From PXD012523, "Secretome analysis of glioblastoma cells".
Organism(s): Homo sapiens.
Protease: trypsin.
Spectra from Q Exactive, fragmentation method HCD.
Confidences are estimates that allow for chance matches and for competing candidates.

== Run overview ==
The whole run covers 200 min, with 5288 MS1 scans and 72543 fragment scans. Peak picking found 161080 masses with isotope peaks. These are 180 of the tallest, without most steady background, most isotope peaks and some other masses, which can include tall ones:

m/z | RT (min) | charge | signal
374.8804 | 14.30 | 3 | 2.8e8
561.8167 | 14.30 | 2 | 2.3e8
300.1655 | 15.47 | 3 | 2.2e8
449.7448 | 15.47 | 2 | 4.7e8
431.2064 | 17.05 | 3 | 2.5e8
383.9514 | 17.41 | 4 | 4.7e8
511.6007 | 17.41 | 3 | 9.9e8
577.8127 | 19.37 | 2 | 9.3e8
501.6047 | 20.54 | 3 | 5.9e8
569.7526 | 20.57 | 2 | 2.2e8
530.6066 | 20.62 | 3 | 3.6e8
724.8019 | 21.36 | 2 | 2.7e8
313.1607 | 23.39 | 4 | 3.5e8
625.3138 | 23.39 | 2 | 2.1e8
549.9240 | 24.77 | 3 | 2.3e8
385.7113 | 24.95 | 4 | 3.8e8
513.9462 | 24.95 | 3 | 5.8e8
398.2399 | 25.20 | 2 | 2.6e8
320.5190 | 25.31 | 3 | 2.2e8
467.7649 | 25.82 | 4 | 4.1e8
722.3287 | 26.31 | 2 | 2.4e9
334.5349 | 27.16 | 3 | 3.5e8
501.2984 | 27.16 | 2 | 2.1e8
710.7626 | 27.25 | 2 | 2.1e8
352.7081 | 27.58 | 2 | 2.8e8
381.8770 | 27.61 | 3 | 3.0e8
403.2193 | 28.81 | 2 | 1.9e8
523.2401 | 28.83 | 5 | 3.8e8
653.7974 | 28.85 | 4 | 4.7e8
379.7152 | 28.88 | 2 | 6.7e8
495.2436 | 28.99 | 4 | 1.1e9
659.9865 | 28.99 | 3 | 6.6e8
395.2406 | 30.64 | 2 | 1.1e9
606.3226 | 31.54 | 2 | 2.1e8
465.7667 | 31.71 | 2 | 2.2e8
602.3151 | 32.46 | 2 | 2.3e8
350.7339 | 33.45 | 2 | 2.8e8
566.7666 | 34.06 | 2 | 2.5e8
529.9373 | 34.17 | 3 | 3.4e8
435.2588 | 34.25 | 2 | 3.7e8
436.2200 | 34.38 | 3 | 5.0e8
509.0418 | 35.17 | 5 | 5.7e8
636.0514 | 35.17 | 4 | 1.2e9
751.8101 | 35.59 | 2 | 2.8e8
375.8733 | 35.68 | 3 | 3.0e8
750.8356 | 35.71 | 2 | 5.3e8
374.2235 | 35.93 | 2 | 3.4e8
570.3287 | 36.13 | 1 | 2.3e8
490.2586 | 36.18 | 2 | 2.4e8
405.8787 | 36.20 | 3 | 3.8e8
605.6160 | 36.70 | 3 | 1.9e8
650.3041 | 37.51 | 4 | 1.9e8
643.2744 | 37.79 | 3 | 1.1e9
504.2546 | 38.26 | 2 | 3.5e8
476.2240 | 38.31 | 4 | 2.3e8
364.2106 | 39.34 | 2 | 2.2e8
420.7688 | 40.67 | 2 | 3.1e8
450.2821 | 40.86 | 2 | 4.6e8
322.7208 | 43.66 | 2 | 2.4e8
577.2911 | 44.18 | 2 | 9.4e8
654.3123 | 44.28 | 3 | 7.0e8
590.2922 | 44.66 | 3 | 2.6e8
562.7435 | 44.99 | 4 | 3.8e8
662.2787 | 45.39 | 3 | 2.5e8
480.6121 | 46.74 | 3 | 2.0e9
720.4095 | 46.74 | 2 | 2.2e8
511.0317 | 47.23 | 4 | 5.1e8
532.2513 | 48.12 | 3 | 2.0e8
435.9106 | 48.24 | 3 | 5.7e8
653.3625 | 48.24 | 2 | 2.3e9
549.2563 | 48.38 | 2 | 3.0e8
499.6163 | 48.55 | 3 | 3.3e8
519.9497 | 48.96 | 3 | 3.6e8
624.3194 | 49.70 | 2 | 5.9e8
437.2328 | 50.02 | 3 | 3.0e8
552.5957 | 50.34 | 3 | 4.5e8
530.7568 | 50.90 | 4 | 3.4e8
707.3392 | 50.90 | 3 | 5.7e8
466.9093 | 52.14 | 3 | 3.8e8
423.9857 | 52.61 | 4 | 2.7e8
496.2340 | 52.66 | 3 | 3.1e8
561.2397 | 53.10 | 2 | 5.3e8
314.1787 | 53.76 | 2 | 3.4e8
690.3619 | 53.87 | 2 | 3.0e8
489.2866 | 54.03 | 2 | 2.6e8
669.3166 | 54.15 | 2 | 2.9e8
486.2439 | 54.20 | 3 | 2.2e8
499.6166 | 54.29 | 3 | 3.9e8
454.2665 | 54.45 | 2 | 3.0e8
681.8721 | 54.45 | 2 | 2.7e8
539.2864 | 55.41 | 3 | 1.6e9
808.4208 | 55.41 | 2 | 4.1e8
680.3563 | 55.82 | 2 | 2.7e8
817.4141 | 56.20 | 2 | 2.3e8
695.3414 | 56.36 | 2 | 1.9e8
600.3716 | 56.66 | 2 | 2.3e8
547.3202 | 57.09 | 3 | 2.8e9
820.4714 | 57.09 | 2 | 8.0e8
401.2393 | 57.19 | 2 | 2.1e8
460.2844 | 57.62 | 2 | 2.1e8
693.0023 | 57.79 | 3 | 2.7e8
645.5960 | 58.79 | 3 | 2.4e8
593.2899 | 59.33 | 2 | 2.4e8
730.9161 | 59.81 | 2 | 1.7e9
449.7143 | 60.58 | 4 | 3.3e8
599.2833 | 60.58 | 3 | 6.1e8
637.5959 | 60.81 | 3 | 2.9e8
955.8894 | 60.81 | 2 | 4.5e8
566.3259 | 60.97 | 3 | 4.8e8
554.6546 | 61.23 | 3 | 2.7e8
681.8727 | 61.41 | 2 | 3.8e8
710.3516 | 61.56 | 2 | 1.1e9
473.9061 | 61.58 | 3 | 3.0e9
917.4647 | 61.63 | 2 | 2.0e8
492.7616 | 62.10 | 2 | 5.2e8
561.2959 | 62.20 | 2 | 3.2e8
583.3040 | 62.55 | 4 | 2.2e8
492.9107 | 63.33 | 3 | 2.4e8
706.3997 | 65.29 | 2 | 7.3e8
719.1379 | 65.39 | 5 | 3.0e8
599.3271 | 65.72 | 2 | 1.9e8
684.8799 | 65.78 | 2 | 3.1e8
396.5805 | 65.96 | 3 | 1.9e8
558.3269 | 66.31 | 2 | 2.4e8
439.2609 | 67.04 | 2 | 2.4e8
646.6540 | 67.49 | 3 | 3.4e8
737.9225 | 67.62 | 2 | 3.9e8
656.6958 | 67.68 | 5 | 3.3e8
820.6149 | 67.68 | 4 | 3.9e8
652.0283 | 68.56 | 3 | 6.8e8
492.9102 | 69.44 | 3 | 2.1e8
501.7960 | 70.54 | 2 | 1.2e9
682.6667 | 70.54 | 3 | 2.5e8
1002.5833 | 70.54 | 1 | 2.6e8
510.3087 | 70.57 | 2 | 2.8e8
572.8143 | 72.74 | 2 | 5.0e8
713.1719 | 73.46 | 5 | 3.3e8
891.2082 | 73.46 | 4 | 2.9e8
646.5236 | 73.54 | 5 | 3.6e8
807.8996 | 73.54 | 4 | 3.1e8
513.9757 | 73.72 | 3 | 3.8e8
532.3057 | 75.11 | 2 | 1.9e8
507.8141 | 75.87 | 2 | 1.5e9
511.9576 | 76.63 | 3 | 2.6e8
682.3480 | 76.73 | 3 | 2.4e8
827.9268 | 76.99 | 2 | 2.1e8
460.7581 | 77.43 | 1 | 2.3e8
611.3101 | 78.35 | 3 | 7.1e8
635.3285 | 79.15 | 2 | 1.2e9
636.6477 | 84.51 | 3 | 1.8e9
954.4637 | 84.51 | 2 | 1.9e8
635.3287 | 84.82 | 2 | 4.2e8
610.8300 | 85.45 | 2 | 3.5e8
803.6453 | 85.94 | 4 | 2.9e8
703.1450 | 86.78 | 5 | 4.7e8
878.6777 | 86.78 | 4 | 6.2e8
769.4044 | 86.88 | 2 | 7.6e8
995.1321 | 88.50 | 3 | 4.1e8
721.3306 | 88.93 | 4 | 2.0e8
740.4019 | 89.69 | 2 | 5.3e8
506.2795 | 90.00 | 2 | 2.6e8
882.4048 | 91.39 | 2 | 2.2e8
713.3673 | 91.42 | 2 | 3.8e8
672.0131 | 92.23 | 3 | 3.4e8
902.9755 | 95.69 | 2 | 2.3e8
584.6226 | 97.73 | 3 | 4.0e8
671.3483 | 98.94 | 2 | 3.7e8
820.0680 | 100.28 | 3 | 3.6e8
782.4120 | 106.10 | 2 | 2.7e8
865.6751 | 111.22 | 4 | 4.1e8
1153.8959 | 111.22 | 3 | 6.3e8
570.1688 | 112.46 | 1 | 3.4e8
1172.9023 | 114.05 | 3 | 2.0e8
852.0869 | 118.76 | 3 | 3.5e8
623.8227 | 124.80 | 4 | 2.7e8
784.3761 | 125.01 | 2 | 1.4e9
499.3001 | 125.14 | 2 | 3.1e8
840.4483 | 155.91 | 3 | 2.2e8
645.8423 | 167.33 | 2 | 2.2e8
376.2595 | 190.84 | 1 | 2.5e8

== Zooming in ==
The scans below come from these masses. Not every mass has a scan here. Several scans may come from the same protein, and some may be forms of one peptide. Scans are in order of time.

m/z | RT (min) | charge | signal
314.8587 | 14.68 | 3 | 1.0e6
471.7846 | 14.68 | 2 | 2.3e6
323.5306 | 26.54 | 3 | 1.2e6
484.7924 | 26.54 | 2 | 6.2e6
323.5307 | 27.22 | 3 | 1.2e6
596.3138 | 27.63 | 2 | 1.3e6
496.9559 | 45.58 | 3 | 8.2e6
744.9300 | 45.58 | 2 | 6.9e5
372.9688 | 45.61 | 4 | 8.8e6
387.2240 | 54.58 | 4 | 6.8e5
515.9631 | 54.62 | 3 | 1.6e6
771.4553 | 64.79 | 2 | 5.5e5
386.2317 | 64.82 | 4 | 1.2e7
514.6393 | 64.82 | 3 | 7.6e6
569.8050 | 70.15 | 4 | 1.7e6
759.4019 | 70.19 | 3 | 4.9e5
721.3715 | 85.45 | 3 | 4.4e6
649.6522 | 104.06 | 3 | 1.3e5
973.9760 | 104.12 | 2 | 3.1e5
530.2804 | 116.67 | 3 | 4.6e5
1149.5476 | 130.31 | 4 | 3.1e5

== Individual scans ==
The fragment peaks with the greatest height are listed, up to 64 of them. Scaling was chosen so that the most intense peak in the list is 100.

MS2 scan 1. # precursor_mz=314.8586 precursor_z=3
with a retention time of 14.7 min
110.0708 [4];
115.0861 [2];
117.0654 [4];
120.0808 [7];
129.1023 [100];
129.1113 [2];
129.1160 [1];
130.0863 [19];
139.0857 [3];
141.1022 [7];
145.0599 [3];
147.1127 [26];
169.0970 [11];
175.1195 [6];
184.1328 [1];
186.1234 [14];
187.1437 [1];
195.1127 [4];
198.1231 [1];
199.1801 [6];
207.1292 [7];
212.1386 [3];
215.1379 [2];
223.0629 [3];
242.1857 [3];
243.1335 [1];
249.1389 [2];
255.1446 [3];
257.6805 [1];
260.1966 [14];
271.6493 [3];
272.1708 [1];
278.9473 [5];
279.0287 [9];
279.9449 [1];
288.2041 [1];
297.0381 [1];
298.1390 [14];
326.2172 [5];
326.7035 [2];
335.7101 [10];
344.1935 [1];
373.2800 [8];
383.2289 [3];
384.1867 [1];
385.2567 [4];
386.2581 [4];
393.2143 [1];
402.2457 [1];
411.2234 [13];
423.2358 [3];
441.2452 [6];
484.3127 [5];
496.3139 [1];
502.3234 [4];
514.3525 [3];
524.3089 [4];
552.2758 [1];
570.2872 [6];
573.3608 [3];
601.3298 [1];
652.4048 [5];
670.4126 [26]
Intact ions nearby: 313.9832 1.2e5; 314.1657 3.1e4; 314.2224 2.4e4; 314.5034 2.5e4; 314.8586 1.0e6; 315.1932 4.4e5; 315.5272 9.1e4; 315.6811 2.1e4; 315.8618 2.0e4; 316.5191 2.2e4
Labelled peaks: 147.1127 y1, 260.1966 y2, 373.2800 y3, 187.1437 y3^2, 502.3234 y4, 573.3608 y5, 670.4126 y6, 335.7101 y6^2, 145.0599 b2, 441.2452 b5, 570.2872 b6, 129.1023 y1-H2O, 130.0863 y1-NH3, 242.1857 y2-H2O, 484.3127 y4-H2O, 652.4048 y6-H2O, 326.7035 y6-H2O^2, 255.1446 b3-H2O, 423.2358 b5-H2O, 552.2758 b6-H2O, 117.0654 a2, 298.1390 int PAE, 411.2234 int PAEL, 524.3089 int PAELL
Proposed sequence: SGKPAELLK
Posterior probability: 0.99

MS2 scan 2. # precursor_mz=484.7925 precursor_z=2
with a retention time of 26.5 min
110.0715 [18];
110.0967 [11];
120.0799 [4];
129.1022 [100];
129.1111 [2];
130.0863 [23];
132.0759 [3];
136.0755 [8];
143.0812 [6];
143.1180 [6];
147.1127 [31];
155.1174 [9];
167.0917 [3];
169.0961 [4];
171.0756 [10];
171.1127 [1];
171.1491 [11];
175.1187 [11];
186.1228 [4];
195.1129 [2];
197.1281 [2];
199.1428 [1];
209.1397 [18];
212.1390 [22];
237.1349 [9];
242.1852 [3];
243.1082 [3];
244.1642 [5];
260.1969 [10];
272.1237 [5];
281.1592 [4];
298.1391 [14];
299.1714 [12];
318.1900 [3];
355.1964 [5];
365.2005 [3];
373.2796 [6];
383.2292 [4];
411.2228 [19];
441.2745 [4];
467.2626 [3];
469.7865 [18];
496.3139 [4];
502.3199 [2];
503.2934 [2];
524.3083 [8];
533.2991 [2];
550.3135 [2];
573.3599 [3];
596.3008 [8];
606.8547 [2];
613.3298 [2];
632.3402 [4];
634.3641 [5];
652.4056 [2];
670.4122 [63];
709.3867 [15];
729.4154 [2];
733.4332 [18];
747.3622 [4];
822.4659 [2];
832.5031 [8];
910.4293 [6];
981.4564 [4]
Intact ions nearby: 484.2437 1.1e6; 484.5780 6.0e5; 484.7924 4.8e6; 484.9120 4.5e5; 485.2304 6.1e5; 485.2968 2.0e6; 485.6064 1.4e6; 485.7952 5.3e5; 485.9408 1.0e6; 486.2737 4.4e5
Compared with scan 1, this peptide measures about 26.02 Da heavier. Recurring here: that scan's y1, y2, y3, y4, y5 and y6. Moved by the same mass: scan 1's b2 to 171.0756, b5 to 467.2626, b6 to 596.3008.
Labelled peaks: 147.1127 y1, 260.1969 y2, 373.2796 y3, 502.3199 y4, 573.3599 y5, 670.4122 y6, 171.0756 b2, 299.1714 b3, 467.2626 b5, 596.3008 b6, 709.3867 b7, 355.1964 b7^2, 822.4659 b8, 129.1022 y1-H2O, 130.0863 y1-NH3, 242.1852 y2-H2O, 652.4056 y6-H2O, 281.1592 b3-H2O, 143.0812 a2, 298.1391 int PAE, 411.2228 int PAEL, 524.3083 int PAELL
Proposed sequence: [Delta:H(2)C(2)]-SGKPAELLK
Posterior probability: 0.50
Alternatives: other, probability 0.50

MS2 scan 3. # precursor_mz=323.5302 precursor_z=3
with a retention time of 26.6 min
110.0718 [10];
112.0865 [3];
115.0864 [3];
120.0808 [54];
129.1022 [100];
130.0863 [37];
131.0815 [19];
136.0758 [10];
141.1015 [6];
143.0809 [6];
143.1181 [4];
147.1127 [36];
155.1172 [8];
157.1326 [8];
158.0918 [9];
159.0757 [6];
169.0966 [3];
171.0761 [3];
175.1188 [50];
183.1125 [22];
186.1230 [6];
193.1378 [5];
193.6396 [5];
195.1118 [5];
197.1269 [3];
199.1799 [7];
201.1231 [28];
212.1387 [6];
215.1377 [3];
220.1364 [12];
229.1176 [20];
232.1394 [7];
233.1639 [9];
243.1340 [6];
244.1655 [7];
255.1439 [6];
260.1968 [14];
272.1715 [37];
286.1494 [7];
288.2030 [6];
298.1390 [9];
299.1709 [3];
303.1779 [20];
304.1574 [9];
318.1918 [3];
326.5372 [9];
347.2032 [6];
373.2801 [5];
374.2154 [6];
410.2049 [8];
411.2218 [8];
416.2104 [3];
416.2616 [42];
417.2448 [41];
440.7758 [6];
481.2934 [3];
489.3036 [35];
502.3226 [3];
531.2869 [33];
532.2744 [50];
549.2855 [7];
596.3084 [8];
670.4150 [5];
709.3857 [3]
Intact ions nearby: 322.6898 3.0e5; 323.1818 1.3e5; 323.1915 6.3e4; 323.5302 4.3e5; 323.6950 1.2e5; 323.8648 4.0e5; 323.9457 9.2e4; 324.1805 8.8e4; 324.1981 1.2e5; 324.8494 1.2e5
Labelled peaks: nothing assigned
Proposed sequence: no reliable match

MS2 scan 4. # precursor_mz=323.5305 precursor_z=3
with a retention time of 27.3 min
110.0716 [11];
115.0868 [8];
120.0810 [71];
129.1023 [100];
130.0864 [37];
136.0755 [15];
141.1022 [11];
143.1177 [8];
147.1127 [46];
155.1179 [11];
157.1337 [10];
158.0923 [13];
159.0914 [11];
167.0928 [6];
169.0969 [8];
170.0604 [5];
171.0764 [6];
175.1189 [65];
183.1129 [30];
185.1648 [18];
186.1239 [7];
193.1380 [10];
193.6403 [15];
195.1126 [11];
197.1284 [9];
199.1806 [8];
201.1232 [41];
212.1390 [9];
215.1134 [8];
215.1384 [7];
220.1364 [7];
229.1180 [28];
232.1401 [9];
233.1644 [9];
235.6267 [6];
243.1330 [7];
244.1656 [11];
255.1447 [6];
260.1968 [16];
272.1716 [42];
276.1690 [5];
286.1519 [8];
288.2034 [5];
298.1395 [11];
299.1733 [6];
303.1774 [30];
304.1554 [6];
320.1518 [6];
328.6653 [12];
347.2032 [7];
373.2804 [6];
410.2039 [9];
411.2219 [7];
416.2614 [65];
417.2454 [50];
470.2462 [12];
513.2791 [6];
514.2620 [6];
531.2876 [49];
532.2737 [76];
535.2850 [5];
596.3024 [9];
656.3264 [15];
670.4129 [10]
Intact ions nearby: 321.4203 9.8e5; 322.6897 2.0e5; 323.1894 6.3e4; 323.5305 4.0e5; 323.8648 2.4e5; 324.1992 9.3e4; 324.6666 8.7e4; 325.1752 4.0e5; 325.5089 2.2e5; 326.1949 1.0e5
Labelled peaks: 147.1127 y1, 260.1968 y2, 373.2804 y3, 670.4129 y6, 171.0764 b2, 299.1733 b3, 596.3024 b6, 129.1023 y1-H2O, 130.0864 y1-NH3
Proposed sequence: [Delta:H(2)C(2)]-SGKPAELLK
Posterior probability: 0.30
Alternatives: other, probability 0.70

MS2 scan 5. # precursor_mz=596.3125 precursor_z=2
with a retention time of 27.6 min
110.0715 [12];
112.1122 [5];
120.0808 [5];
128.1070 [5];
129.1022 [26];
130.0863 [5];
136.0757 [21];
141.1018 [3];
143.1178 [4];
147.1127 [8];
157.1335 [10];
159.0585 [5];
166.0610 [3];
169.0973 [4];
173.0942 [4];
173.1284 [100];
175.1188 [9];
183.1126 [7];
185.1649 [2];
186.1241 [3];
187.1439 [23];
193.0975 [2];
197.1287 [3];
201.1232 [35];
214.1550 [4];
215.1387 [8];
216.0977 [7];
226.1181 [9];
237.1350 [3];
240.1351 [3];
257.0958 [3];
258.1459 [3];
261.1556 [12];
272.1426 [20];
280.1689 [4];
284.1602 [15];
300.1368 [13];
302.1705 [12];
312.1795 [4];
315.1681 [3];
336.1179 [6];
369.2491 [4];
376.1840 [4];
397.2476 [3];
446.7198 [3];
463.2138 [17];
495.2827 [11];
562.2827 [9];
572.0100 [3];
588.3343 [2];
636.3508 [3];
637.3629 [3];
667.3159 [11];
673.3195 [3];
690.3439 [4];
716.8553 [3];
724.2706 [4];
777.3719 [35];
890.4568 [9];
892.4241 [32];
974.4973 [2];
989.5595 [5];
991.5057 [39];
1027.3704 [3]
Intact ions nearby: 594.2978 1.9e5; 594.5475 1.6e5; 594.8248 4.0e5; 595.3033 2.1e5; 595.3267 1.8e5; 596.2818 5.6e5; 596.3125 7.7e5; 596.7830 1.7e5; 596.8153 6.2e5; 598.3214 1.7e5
Labelled peaks: 147.1127 y1, 261.1556 y2, 376.1840 y3, 463.2138 y4, 562.2827 y5, 690.3439 y6, 777.3719 y7, 890.4568 y8, 991.5057 y9, 201.1232 b2, 302.1705 b3, 129.1022 y1-H2O, 130.0863 y1-NH3, 673.3195 y6-NH3, 183.1126 b2-H2O, 284.1602 b3-H2O, 397.2476 b4-H2O, 173.1284 a2, 187.1439 int TI-CO, 197.1287 int TI-H2O, 215.1387 int TI, 216.0977 int SQ, 315.1681 int SQV
Proposed sequence: TVTISQVSDNK
Posterior probability: 0.99

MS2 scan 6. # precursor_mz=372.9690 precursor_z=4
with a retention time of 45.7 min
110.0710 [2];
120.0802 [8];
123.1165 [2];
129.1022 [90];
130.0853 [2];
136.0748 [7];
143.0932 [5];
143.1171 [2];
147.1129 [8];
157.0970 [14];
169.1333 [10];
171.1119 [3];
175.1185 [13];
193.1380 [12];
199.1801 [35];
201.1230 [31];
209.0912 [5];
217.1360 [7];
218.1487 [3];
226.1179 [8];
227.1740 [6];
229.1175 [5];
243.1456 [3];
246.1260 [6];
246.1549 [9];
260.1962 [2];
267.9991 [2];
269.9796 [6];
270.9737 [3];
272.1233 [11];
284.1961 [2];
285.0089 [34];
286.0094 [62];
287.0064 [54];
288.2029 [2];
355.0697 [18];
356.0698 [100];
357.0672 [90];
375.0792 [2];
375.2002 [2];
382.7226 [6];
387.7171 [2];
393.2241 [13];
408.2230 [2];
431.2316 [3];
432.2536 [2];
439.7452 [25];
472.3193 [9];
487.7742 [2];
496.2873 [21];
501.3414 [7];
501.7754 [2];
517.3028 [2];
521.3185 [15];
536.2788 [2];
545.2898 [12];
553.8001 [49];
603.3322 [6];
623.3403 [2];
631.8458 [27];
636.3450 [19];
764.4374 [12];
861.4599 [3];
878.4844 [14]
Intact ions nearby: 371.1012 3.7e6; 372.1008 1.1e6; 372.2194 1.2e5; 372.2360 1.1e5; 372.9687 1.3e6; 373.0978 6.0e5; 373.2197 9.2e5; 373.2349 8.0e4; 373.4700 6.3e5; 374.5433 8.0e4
Labelled peaks: 175.1185 y1, 246.1549 y2, 393.2241 y3, 521.3185 y4, 636.3450 y5, 764.4374 y6, 382.7226 y6^2, 878.4844 y7, 439.7452 y7^2, 496.2873 y8^2, 553.8001 y9^2, 603.3322 y10^2, 631.8458 y11^2, 227.1740 b2, 284.1961 b3, 861.4599 y7-NH3, 431.2316 y7-NH3^2, 487.7742 y8-NH3^2, 545.2898 y9-NH3^2, 199.1801 a2, 272.1233 int GVD, 120.0802 imm. F
Proposed sequence: IIGVDINKDKFAR
Posterior probability: 0.99

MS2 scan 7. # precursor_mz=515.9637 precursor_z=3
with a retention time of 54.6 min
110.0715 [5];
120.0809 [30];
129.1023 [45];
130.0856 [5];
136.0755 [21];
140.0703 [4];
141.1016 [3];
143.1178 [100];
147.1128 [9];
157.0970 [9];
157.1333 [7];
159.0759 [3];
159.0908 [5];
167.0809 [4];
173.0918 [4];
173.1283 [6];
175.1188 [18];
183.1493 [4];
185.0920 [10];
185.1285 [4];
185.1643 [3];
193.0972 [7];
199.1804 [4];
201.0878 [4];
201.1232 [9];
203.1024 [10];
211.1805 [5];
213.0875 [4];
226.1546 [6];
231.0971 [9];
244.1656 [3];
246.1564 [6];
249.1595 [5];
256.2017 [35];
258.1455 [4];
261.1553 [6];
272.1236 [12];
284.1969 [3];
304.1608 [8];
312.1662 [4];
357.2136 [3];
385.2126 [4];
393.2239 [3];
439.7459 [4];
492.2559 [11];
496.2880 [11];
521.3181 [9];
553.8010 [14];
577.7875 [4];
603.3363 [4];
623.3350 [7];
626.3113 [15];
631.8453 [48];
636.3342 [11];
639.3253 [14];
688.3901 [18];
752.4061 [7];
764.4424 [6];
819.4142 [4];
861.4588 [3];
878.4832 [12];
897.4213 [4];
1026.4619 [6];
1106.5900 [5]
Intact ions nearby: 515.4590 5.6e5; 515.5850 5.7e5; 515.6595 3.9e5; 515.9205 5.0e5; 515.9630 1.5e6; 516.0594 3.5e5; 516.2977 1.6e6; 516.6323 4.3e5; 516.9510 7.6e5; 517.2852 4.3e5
Against scan 6, the neutral mass is about 57.02 Da heavier. Recurring here: that scan's y4, y6, y7, y7^2, y8^2, y9^2, y10^2 and y11^2. Moved by the same mass: scan 6's b2 to 284.1969.
Labelled peaks: 175.1188 y1, 246.1564 y2, 393.2239 y3, 521.3181 y4, 764.4424 y6, 878.4832 y7, 439.7459 y7^2, 496.2880 y8^2, 1106.5900 y9, 553.8010 y9^2, 603.3363 y10^2, 631.8453 y11^2, 688.3901 y12^2, 284.1969 b2, 861.4588 y7-NH3, 623.3350 y11-NH3^2, 143.1178 a1, 256.2017 a2, 129.1023 int GV-CO, 157.0970 int GV, 272.1236 int GVD, 120.0809 imm. F
Proposed sequence: [Carbamidomethyl]-IIGVDINKDKFAR
Posterior probability: 0.85
Alternatives: other, probability 0.15

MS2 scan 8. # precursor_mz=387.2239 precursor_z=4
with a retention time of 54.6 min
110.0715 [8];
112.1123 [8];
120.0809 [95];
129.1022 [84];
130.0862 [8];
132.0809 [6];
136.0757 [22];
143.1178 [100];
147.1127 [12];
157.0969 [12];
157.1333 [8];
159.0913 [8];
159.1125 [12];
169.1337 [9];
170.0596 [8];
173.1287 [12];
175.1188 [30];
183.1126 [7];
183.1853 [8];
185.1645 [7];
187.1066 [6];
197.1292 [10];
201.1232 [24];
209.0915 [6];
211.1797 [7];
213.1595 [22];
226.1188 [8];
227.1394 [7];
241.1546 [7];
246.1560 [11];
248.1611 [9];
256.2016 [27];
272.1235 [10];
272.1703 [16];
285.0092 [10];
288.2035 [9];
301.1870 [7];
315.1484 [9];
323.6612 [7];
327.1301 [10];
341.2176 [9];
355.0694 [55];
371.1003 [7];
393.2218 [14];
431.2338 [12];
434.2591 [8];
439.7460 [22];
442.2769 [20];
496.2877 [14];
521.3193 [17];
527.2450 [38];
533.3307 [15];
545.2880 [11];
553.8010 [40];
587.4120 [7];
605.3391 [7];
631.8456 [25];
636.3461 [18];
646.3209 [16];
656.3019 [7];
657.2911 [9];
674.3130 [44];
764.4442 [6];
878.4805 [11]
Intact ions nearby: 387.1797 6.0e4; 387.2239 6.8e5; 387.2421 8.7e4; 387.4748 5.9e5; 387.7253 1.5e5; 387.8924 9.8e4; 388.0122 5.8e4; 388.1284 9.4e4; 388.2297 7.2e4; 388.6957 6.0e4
Same neutral mass as scan 7, in a different charge state and at about the same time. The peaks in common include scan 7's y3, y4, y6, y7, y7^2, y8^2, y9^2 and y11^2.
Labelled peaks: 175.1188 y1, 246.1560 y2, 393.2218 y3, 521.3193 y4, 636.3461 y5, 764.4442 y6, 878.4805 y7, 439.7460 y7^2, 496.2877 y8^2, 553.8010 y9^2, 631.8456 y11^2, 341.2176 b3, 431.2338 y7-NH3^2, 545.2880 y9-NH3^2, 143.1178 a1, 256.2016 a2, 129.1022 int GV-CO, 157.0969 int GV, 272.1235 int GVD, 120.0809 imm. F
Proposed sequence: [Carbamidomethyl]-IIGVDINKDKFAR
Posterior probability: 0.65
Alternatives: other, probability 0.35

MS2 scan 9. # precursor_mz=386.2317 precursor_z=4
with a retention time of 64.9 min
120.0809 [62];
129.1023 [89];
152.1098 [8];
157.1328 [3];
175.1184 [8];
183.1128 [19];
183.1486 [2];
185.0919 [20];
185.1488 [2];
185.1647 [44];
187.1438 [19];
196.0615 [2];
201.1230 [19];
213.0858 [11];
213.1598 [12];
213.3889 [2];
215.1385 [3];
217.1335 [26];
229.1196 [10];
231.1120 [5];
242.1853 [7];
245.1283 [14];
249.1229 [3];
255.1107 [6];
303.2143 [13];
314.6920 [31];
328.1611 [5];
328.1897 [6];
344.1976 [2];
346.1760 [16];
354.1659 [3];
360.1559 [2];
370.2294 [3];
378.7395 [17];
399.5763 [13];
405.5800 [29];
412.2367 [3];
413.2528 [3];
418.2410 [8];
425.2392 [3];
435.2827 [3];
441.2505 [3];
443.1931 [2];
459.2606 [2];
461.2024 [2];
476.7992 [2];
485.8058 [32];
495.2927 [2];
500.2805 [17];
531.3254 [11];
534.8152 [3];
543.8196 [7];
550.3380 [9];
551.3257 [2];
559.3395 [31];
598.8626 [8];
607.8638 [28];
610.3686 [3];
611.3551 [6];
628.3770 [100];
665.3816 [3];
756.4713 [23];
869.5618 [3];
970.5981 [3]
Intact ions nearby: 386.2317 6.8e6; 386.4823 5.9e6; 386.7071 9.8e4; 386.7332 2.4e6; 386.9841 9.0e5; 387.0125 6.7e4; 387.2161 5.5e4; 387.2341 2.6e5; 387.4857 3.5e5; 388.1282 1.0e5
Labelled peaks: 303.2143 y2, 152.1098 y2^2, 418.2410 y3, 531.3254 y4, 628.3770 y5, 314.6920 y5^2, 756.4713 y6, 378.7395 y6^2, 869.5618 y7, 435.2827 y7^2, 970.5981 y8, 485.8058 y8^2, 559.3395 y9^2, 607.8638 y10^2, 405.5800 y10^3, 665.3816 y11^2, 213.1598 b2, 328.1897 b3, 425.2392 b4, 129.1023 y1-H2O, 610.3686 y5-H2O, 611.3551 y5-NH3, 370.2294 y6-NH3^2, 476.7992 y8-H2O^2, 550.3380 y9-H2O^2, 598.8626 y10-H2O^2, 185.1647 a2, 185.0919 int DP-CO, 187.1438 int TI-CO, 201.1230 int LD-CO, 213.0858 int DP, 215.1385 int TI, 217.1335 int PF-CO, 229.1196 int LD, 231.1120 int FT-H2O, 242.1853 int IK, 245.1283 int PF, 249.1229 int FT, 346.1760 int PFT, 360.1559 int DPF, 459.2606 int PFTI, 461.2024 int DPFT, 120.0809 imm. F
Proposed sequence: VLDPFTIKPLDRK
Posterior probability: 0.99

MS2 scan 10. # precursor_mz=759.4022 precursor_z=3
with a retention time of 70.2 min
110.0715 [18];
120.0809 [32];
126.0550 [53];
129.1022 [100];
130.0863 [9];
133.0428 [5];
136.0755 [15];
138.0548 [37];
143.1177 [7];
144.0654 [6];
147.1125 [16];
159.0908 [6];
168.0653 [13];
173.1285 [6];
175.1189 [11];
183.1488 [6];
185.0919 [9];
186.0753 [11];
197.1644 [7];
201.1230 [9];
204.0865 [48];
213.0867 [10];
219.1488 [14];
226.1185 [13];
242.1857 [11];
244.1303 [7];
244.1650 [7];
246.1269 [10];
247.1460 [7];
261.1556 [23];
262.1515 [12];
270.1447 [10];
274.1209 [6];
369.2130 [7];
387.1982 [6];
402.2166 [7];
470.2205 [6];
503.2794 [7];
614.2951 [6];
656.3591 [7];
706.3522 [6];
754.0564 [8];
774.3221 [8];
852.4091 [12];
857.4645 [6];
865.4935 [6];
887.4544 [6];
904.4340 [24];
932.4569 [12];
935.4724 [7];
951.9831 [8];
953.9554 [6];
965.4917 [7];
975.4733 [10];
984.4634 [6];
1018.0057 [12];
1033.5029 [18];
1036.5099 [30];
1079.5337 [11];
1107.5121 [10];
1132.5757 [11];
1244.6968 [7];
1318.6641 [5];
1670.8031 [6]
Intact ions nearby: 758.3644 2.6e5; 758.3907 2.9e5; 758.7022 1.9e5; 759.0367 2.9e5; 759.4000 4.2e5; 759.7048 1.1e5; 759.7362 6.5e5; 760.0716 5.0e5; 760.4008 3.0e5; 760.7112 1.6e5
Labelled peaks: 147.1125 y1, 261.1556 y2, 503.2794 y4, 852.4091 y7, 965.4917 y8, 1079.5337 y9, 904.4340 y15^2, 953.9554 y16^2, 1018.0057 y17^2, 242.1857 b2, 656.3591 b11^2, 887.4544 b15^2, 951.9831 b16^2, 129.1022 y1-H2O, 130.0863 y1-NH3, 244.1303 y2-NH3, 110.0715 imm. H, 120.0809 imm. F
Proposed sequence: KIKVDEFVTHNLSFDEINK
Posterior probability: 0.99

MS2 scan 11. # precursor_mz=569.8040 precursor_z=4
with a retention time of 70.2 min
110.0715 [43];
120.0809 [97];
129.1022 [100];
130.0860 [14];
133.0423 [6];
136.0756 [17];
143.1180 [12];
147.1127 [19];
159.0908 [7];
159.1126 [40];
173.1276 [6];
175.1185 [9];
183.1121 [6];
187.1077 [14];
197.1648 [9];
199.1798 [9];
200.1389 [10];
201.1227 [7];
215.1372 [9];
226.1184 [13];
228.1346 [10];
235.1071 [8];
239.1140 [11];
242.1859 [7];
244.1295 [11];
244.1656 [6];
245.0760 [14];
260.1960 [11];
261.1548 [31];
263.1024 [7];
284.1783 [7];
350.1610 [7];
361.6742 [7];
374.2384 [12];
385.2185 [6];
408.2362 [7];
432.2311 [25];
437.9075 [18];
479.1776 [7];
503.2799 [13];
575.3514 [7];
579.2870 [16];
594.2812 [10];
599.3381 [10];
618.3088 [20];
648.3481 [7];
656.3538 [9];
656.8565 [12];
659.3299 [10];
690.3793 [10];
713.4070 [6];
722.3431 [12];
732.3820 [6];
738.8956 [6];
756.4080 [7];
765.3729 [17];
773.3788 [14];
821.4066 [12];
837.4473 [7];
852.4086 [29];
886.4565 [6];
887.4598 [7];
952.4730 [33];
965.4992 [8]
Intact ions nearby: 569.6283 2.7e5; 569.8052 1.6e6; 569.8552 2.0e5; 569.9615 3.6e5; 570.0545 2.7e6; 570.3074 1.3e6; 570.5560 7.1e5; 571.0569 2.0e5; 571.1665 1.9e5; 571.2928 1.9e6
Same neutral mass as scan 10, at another charge and at about the same time. Recurring here: scan 10's b2, b11^2, b15^2, y1, y2, y4, y7 and y8.
Labelled peaks: 147.1127 y1, 261.1548 y2, 374.2384 y3, 503.2799 y4, 618.3088 y5, 765.3729 y6, 852.4086 y7, 965.4992 y8, 659.3299 y11^2, 242.1859 b2, 713.4070 b6, 599.3381 b10^2, 656.3538 b11^2, 437.9075 b11^3, 756.4080 b13^2, 887.4598 b15^2, 129.1022 y1-H2O, 130.0860 y1-NH3, 244.1295 y2-NH3, 773.3788 y13-H2O^2, 284.1783 b5-NH3^2, 173.1276 int VT-CO, 183.1121 int VT-H2O, 200.1389 int NL-CO, 201.1227 int VT, 228.1346 int NL, 235.1071 int SF, 239.1140 int TH, 245.0760 int DE, 263.1024 int FD, 479.1776 int SFDE, 110.0715 imm. H, 120.0809 imm. F, 656.8565 b11^2 13C
Proposed sequence: KIKVDEFVTHNLSFDEINK
Posterior probability: 0.99

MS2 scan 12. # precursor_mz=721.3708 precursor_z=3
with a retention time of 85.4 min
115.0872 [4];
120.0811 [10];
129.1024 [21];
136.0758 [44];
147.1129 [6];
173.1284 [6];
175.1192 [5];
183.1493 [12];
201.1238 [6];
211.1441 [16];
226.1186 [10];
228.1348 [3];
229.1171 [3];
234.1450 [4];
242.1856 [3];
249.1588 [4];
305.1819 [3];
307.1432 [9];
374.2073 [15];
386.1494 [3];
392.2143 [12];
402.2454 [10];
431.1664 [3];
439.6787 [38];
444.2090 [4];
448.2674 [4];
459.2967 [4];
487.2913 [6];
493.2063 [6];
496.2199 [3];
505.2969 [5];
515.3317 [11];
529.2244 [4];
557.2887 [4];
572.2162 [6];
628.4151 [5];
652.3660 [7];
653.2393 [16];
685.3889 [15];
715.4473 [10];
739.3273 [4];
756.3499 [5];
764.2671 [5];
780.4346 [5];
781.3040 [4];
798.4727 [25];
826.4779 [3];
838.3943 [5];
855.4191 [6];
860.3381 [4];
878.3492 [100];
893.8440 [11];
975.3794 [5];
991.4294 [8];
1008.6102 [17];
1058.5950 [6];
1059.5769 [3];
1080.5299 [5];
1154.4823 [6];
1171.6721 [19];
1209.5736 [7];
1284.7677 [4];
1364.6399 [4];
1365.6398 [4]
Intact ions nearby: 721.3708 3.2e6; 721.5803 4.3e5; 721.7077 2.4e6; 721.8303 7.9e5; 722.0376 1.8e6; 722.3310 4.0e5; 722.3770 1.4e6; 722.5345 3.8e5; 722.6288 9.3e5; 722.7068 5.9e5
Labelled peaks: 147.1129 y1, 307.1432 y2, 493.2063 y4, 653.2393 y5, 781.3040 y6, 878.3492 y7, 439.6787 y7^2, 991.4294 y8, 496.2199 y8^2, 1364.6399 y11, 242.1856 b2, 685.3889 b7, 798.4727 b8, 448.2674 b9^2, 1008.6102 b10, 1171.6721 b11, 1284.7677 b12, 129.1024 y1-H2O, 764.2671 y6-NH3, 860.3381 y7-H2O, 431.1664 y7-NH3^2, 173.1284 int TV-CO, 183.1493 int IP-CO, 201.1238 int TV, 211.1441 int IP, 226.1186 int PQ, 374.2073 int PLY, 386.1494 int PQC[Carbamidomethyl], 487.2913 int IPLY, 572.2162 int PQC[Carbamidomethyl]GE, 136.0758 imm. Y, 1365.6398 y11 13C
Proposed sequence: LKAGDTVIPLYIPQC[Carbamidomethyl]GEC[Carbamidomethyl]K
Posterior probability: 0.99
Probably mixed in: LGEDNINVVEGNEQFISASK, charge 3, m/z 721.69; its peaks: 234.1450 y2, 305.1819 y3, 392.2143 y4, 505.2969 y5, 529.2244 b5, 652.3660 y6, 756.3499 b7, 855.4191 b8, 1080.5299 y10, 1209.5736 y11

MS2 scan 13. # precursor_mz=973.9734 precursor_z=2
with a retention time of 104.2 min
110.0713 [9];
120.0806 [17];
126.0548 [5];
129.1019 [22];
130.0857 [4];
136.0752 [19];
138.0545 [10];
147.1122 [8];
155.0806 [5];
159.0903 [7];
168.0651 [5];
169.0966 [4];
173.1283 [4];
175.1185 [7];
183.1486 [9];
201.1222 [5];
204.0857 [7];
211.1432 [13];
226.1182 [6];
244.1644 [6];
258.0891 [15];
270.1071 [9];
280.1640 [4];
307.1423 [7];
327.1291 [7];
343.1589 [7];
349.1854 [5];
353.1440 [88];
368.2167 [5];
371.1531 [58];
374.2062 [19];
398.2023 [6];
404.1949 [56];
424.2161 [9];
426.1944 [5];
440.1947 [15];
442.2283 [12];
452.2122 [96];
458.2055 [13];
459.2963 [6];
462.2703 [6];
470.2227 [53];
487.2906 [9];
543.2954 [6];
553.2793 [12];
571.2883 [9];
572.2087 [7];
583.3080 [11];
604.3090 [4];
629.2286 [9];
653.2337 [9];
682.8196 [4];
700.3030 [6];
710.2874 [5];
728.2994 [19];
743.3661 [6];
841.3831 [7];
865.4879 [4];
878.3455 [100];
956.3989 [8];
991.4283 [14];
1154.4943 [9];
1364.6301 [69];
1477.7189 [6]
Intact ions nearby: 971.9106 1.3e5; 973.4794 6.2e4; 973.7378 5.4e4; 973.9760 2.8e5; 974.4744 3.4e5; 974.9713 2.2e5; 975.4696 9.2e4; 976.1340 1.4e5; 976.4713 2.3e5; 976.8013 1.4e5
Compared with scan 12, the neutral mass is about 215.16 Da lighter. Recurring here: that scan's y1, y2, y5, y7, y8 and y11. Shifted by that mass: that scan's b7 to 470.2227 (b5 here), b8 to 583.3080 (b6 here).
Labelled peaks: 147.1122 y1, 307.1423 y2, 653.2337 y5, 878.3455 y7, 991.4283 y8, 1154.4943 y9, 1364.6301 y11, 682.8196 y11^2, 1477.7189 y12, 155.0806 b2, 270.1071 b3, 371.1531 b4, 470.2227 b5, 583.3080 b6, 129.1019 y1-H2O, 130.0857 y1-NH3, 353.1440 b4-H2O, 452.2122 b5-H2O, 343.1589 a4, 442.2283 a5, 173.1283 int TV-CO, 183.1486 int IP-CO, 201.1222 int TV, 211.1432 int IP, 226.1182 int PQ, 374.2062 int PLY, 487.2906 int IPLY, 572.2087 int PQC[Carbamidomethyl]GE, 136.0752 imm. Y
Proposed sequence: [Delta:H(2)C(2)]-AGDTVIPLYIPQC[Carbamidomethyl]GEC[Carbamidomethyl]K
Posterior probability: 0.90

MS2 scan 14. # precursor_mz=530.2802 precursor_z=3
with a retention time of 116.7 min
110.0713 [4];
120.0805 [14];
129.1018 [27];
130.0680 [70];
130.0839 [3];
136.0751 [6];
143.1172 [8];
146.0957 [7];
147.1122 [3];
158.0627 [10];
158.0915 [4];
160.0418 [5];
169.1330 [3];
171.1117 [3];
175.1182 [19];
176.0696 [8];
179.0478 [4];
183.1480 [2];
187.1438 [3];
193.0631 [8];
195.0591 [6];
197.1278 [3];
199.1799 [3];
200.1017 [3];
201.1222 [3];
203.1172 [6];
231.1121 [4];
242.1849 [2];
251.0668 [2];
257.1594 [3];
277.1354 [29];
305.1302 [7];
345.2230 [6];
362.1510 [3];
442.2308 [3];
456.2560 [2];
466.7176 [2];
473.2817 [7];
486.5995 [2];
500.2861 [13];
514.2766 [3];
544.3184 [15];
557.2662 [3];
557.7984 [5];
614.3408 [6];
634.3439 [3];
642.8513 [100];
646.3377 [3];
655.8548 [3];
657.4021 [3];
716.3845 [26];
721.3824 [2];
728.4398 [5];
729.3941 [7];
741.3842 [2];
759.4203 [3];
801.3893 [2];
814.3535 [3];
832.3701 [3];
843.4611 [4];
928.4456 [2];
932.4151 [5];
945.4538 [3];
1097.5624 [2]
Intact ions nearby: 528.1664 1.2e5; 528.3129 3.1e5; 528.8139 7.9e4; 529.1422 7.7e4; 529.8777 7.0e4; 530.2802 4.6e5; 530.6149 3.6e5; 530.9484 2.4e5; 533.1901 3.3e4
Labelled peaks: 175.1182 y1, 345.2230 y3, 473.2817 y4, 544.3184 y5, 657.4021 y6, 728.4398 y7, 843.4611 y8, 500.2861 y9^2, 557.7984 y10^2, 614.3408 y11^2, 642.8513 y12^2, 716.3845 y13^2, 158.0627 b1, 305.1302 b2, 362.1510 b3, 466.7176 b8^2, 158.0915 y1-NH3, 257.1594 y2-NH3, 456.2560 y4-NH3, 1097.5624 y10-NH3, 634.3439 y12-NH3^2, 130.0680 a1, 277.1354 a2, 143.1172 int GI-CO, 171.1117 int GI, 200.1017 int AQ, 120.0805 imm. F
Proposed sequence: [Delta:H(2)C(2)]-MFGIDRDAIAQAVR
Posterior probability: 0.90

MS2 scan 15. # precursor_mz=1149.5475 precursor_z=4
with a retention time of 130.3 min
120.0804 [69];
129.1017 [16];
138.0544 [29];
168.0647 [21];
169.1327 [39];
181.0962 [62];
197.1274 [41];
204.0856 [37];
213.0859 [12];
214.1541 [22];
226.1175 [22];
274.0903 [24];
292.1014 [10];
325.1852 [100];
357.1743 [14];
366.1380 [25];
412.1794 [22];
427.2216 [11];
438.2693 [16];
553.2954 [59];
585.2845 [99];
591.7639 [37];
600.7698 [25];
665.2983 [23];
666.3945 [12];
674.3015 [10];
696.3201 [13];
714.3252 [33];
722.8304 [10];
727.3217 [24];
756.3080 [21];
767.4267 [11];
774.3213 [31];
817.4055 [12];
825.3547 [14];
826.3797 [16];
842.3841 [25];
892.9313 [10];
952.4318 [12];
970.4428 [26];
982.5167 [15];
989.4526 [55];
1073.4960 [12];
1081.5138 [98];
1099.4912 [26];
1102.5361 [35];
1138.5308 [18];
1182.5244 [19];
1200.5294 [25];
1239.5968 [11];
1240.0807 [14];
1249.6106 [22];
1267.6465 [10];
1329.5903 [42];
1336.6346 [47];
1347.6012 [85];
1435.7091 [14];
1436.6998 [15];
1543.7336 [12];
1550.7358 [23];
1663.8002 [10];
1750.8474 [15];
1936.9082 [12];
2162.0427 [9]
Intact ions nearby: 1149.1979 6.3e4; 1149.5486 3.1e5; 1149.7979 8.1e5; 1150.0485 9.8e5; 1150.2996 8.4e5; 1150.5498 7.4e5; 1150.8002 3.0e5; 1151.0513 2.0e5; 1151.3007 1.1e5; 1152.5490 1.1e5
Labelled peaks: nothing assigned
Proposed sequence: unknown

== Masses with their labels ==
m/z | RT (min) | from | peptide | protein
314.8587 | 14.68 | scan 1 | SGKPAELLK | TKT
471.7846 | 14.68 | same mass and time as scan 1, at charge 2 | SGKPAELLK | TKT
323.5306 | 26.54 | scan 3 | unlabelled | -
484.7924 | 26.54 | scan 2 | [Delta:H(2)C(2)]-SGKPAELLK (uncertain) | TKT, if the peptide is right
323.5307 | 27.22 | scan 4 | [Delta:H(2)C(2)]-SGKPAELLK (only a guess) | TKT, if the peptide is right
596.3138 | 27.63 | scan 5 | TVTISQVSDNK | SH3KBP1
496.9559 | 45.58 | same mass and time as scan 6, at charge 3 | IIGVDINKDKFAR | ADH5
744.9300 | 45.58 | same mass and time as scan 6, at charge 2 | IIGVDINKDKFAR | ADH5
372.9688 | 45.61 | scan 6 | IIGVDINKDKFAR | ADH5
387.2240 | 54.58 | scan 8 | [Carbamidomethyl]-IIGVDINKDKFAR (uncertain) | ADH5, if the peptide is right
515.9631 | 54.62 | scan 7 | [Carbamidomethyl]-IIGVDINKDKFAR | ADH5
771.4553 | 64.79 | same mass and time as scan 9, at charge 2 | VLDPFTIKPLDRK | TKT
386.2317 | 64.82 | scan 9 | VLDPFTIKPLDRK | TKT
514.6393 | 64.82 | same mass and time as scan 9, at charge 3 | VLDPFTIKPLDRK | TKT
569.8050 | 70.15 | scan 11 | KIKVDEFVTHNLSFDEINK | ADH5
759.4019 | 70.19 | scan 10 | KIKVDEFVTHNLSFDEINK | ADH5
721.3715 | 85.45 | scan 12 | LKAGDTVIPLYIPQC[Carbamidomethyl]GEC[Carbamidomethyl]K | ADH5
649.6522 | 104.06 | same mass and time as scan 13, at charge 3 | [Delta:H(2)C(2)]-AGDTVIPLYIPQC[Carbamidomethyl]GEC[Carbamidomethyl]K | ADH5
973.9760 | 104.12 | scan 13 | [Delta:H(2)C(2)]-AGDTVIPLYIPQC[Carbamidomethyl]GEC[Carbamidomethyl]K | ADH5
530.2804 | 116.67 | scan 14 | [Delta:H(2)C(2)]-MFGIDRDAIAQAVR | TKT
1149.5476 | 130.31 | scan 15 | unlabelled | -

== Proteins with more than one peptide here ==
- Scans 1, 9 and 14: 3 peptides of Transketolase (TKT, P29401). These scans cover residues 531-543 and 595-617 of its 623 residues. Scans 2 and 4 may belong here too.
- Scans 6, 7, 10, 11, 12 and 13: 4 peptides of Alcohol dehydrogenase class-3 (ADH5, P11766). These scans cover residues 83-101, 219-231 and 339-357 of its 374 residues. Scan 8 may belong here too.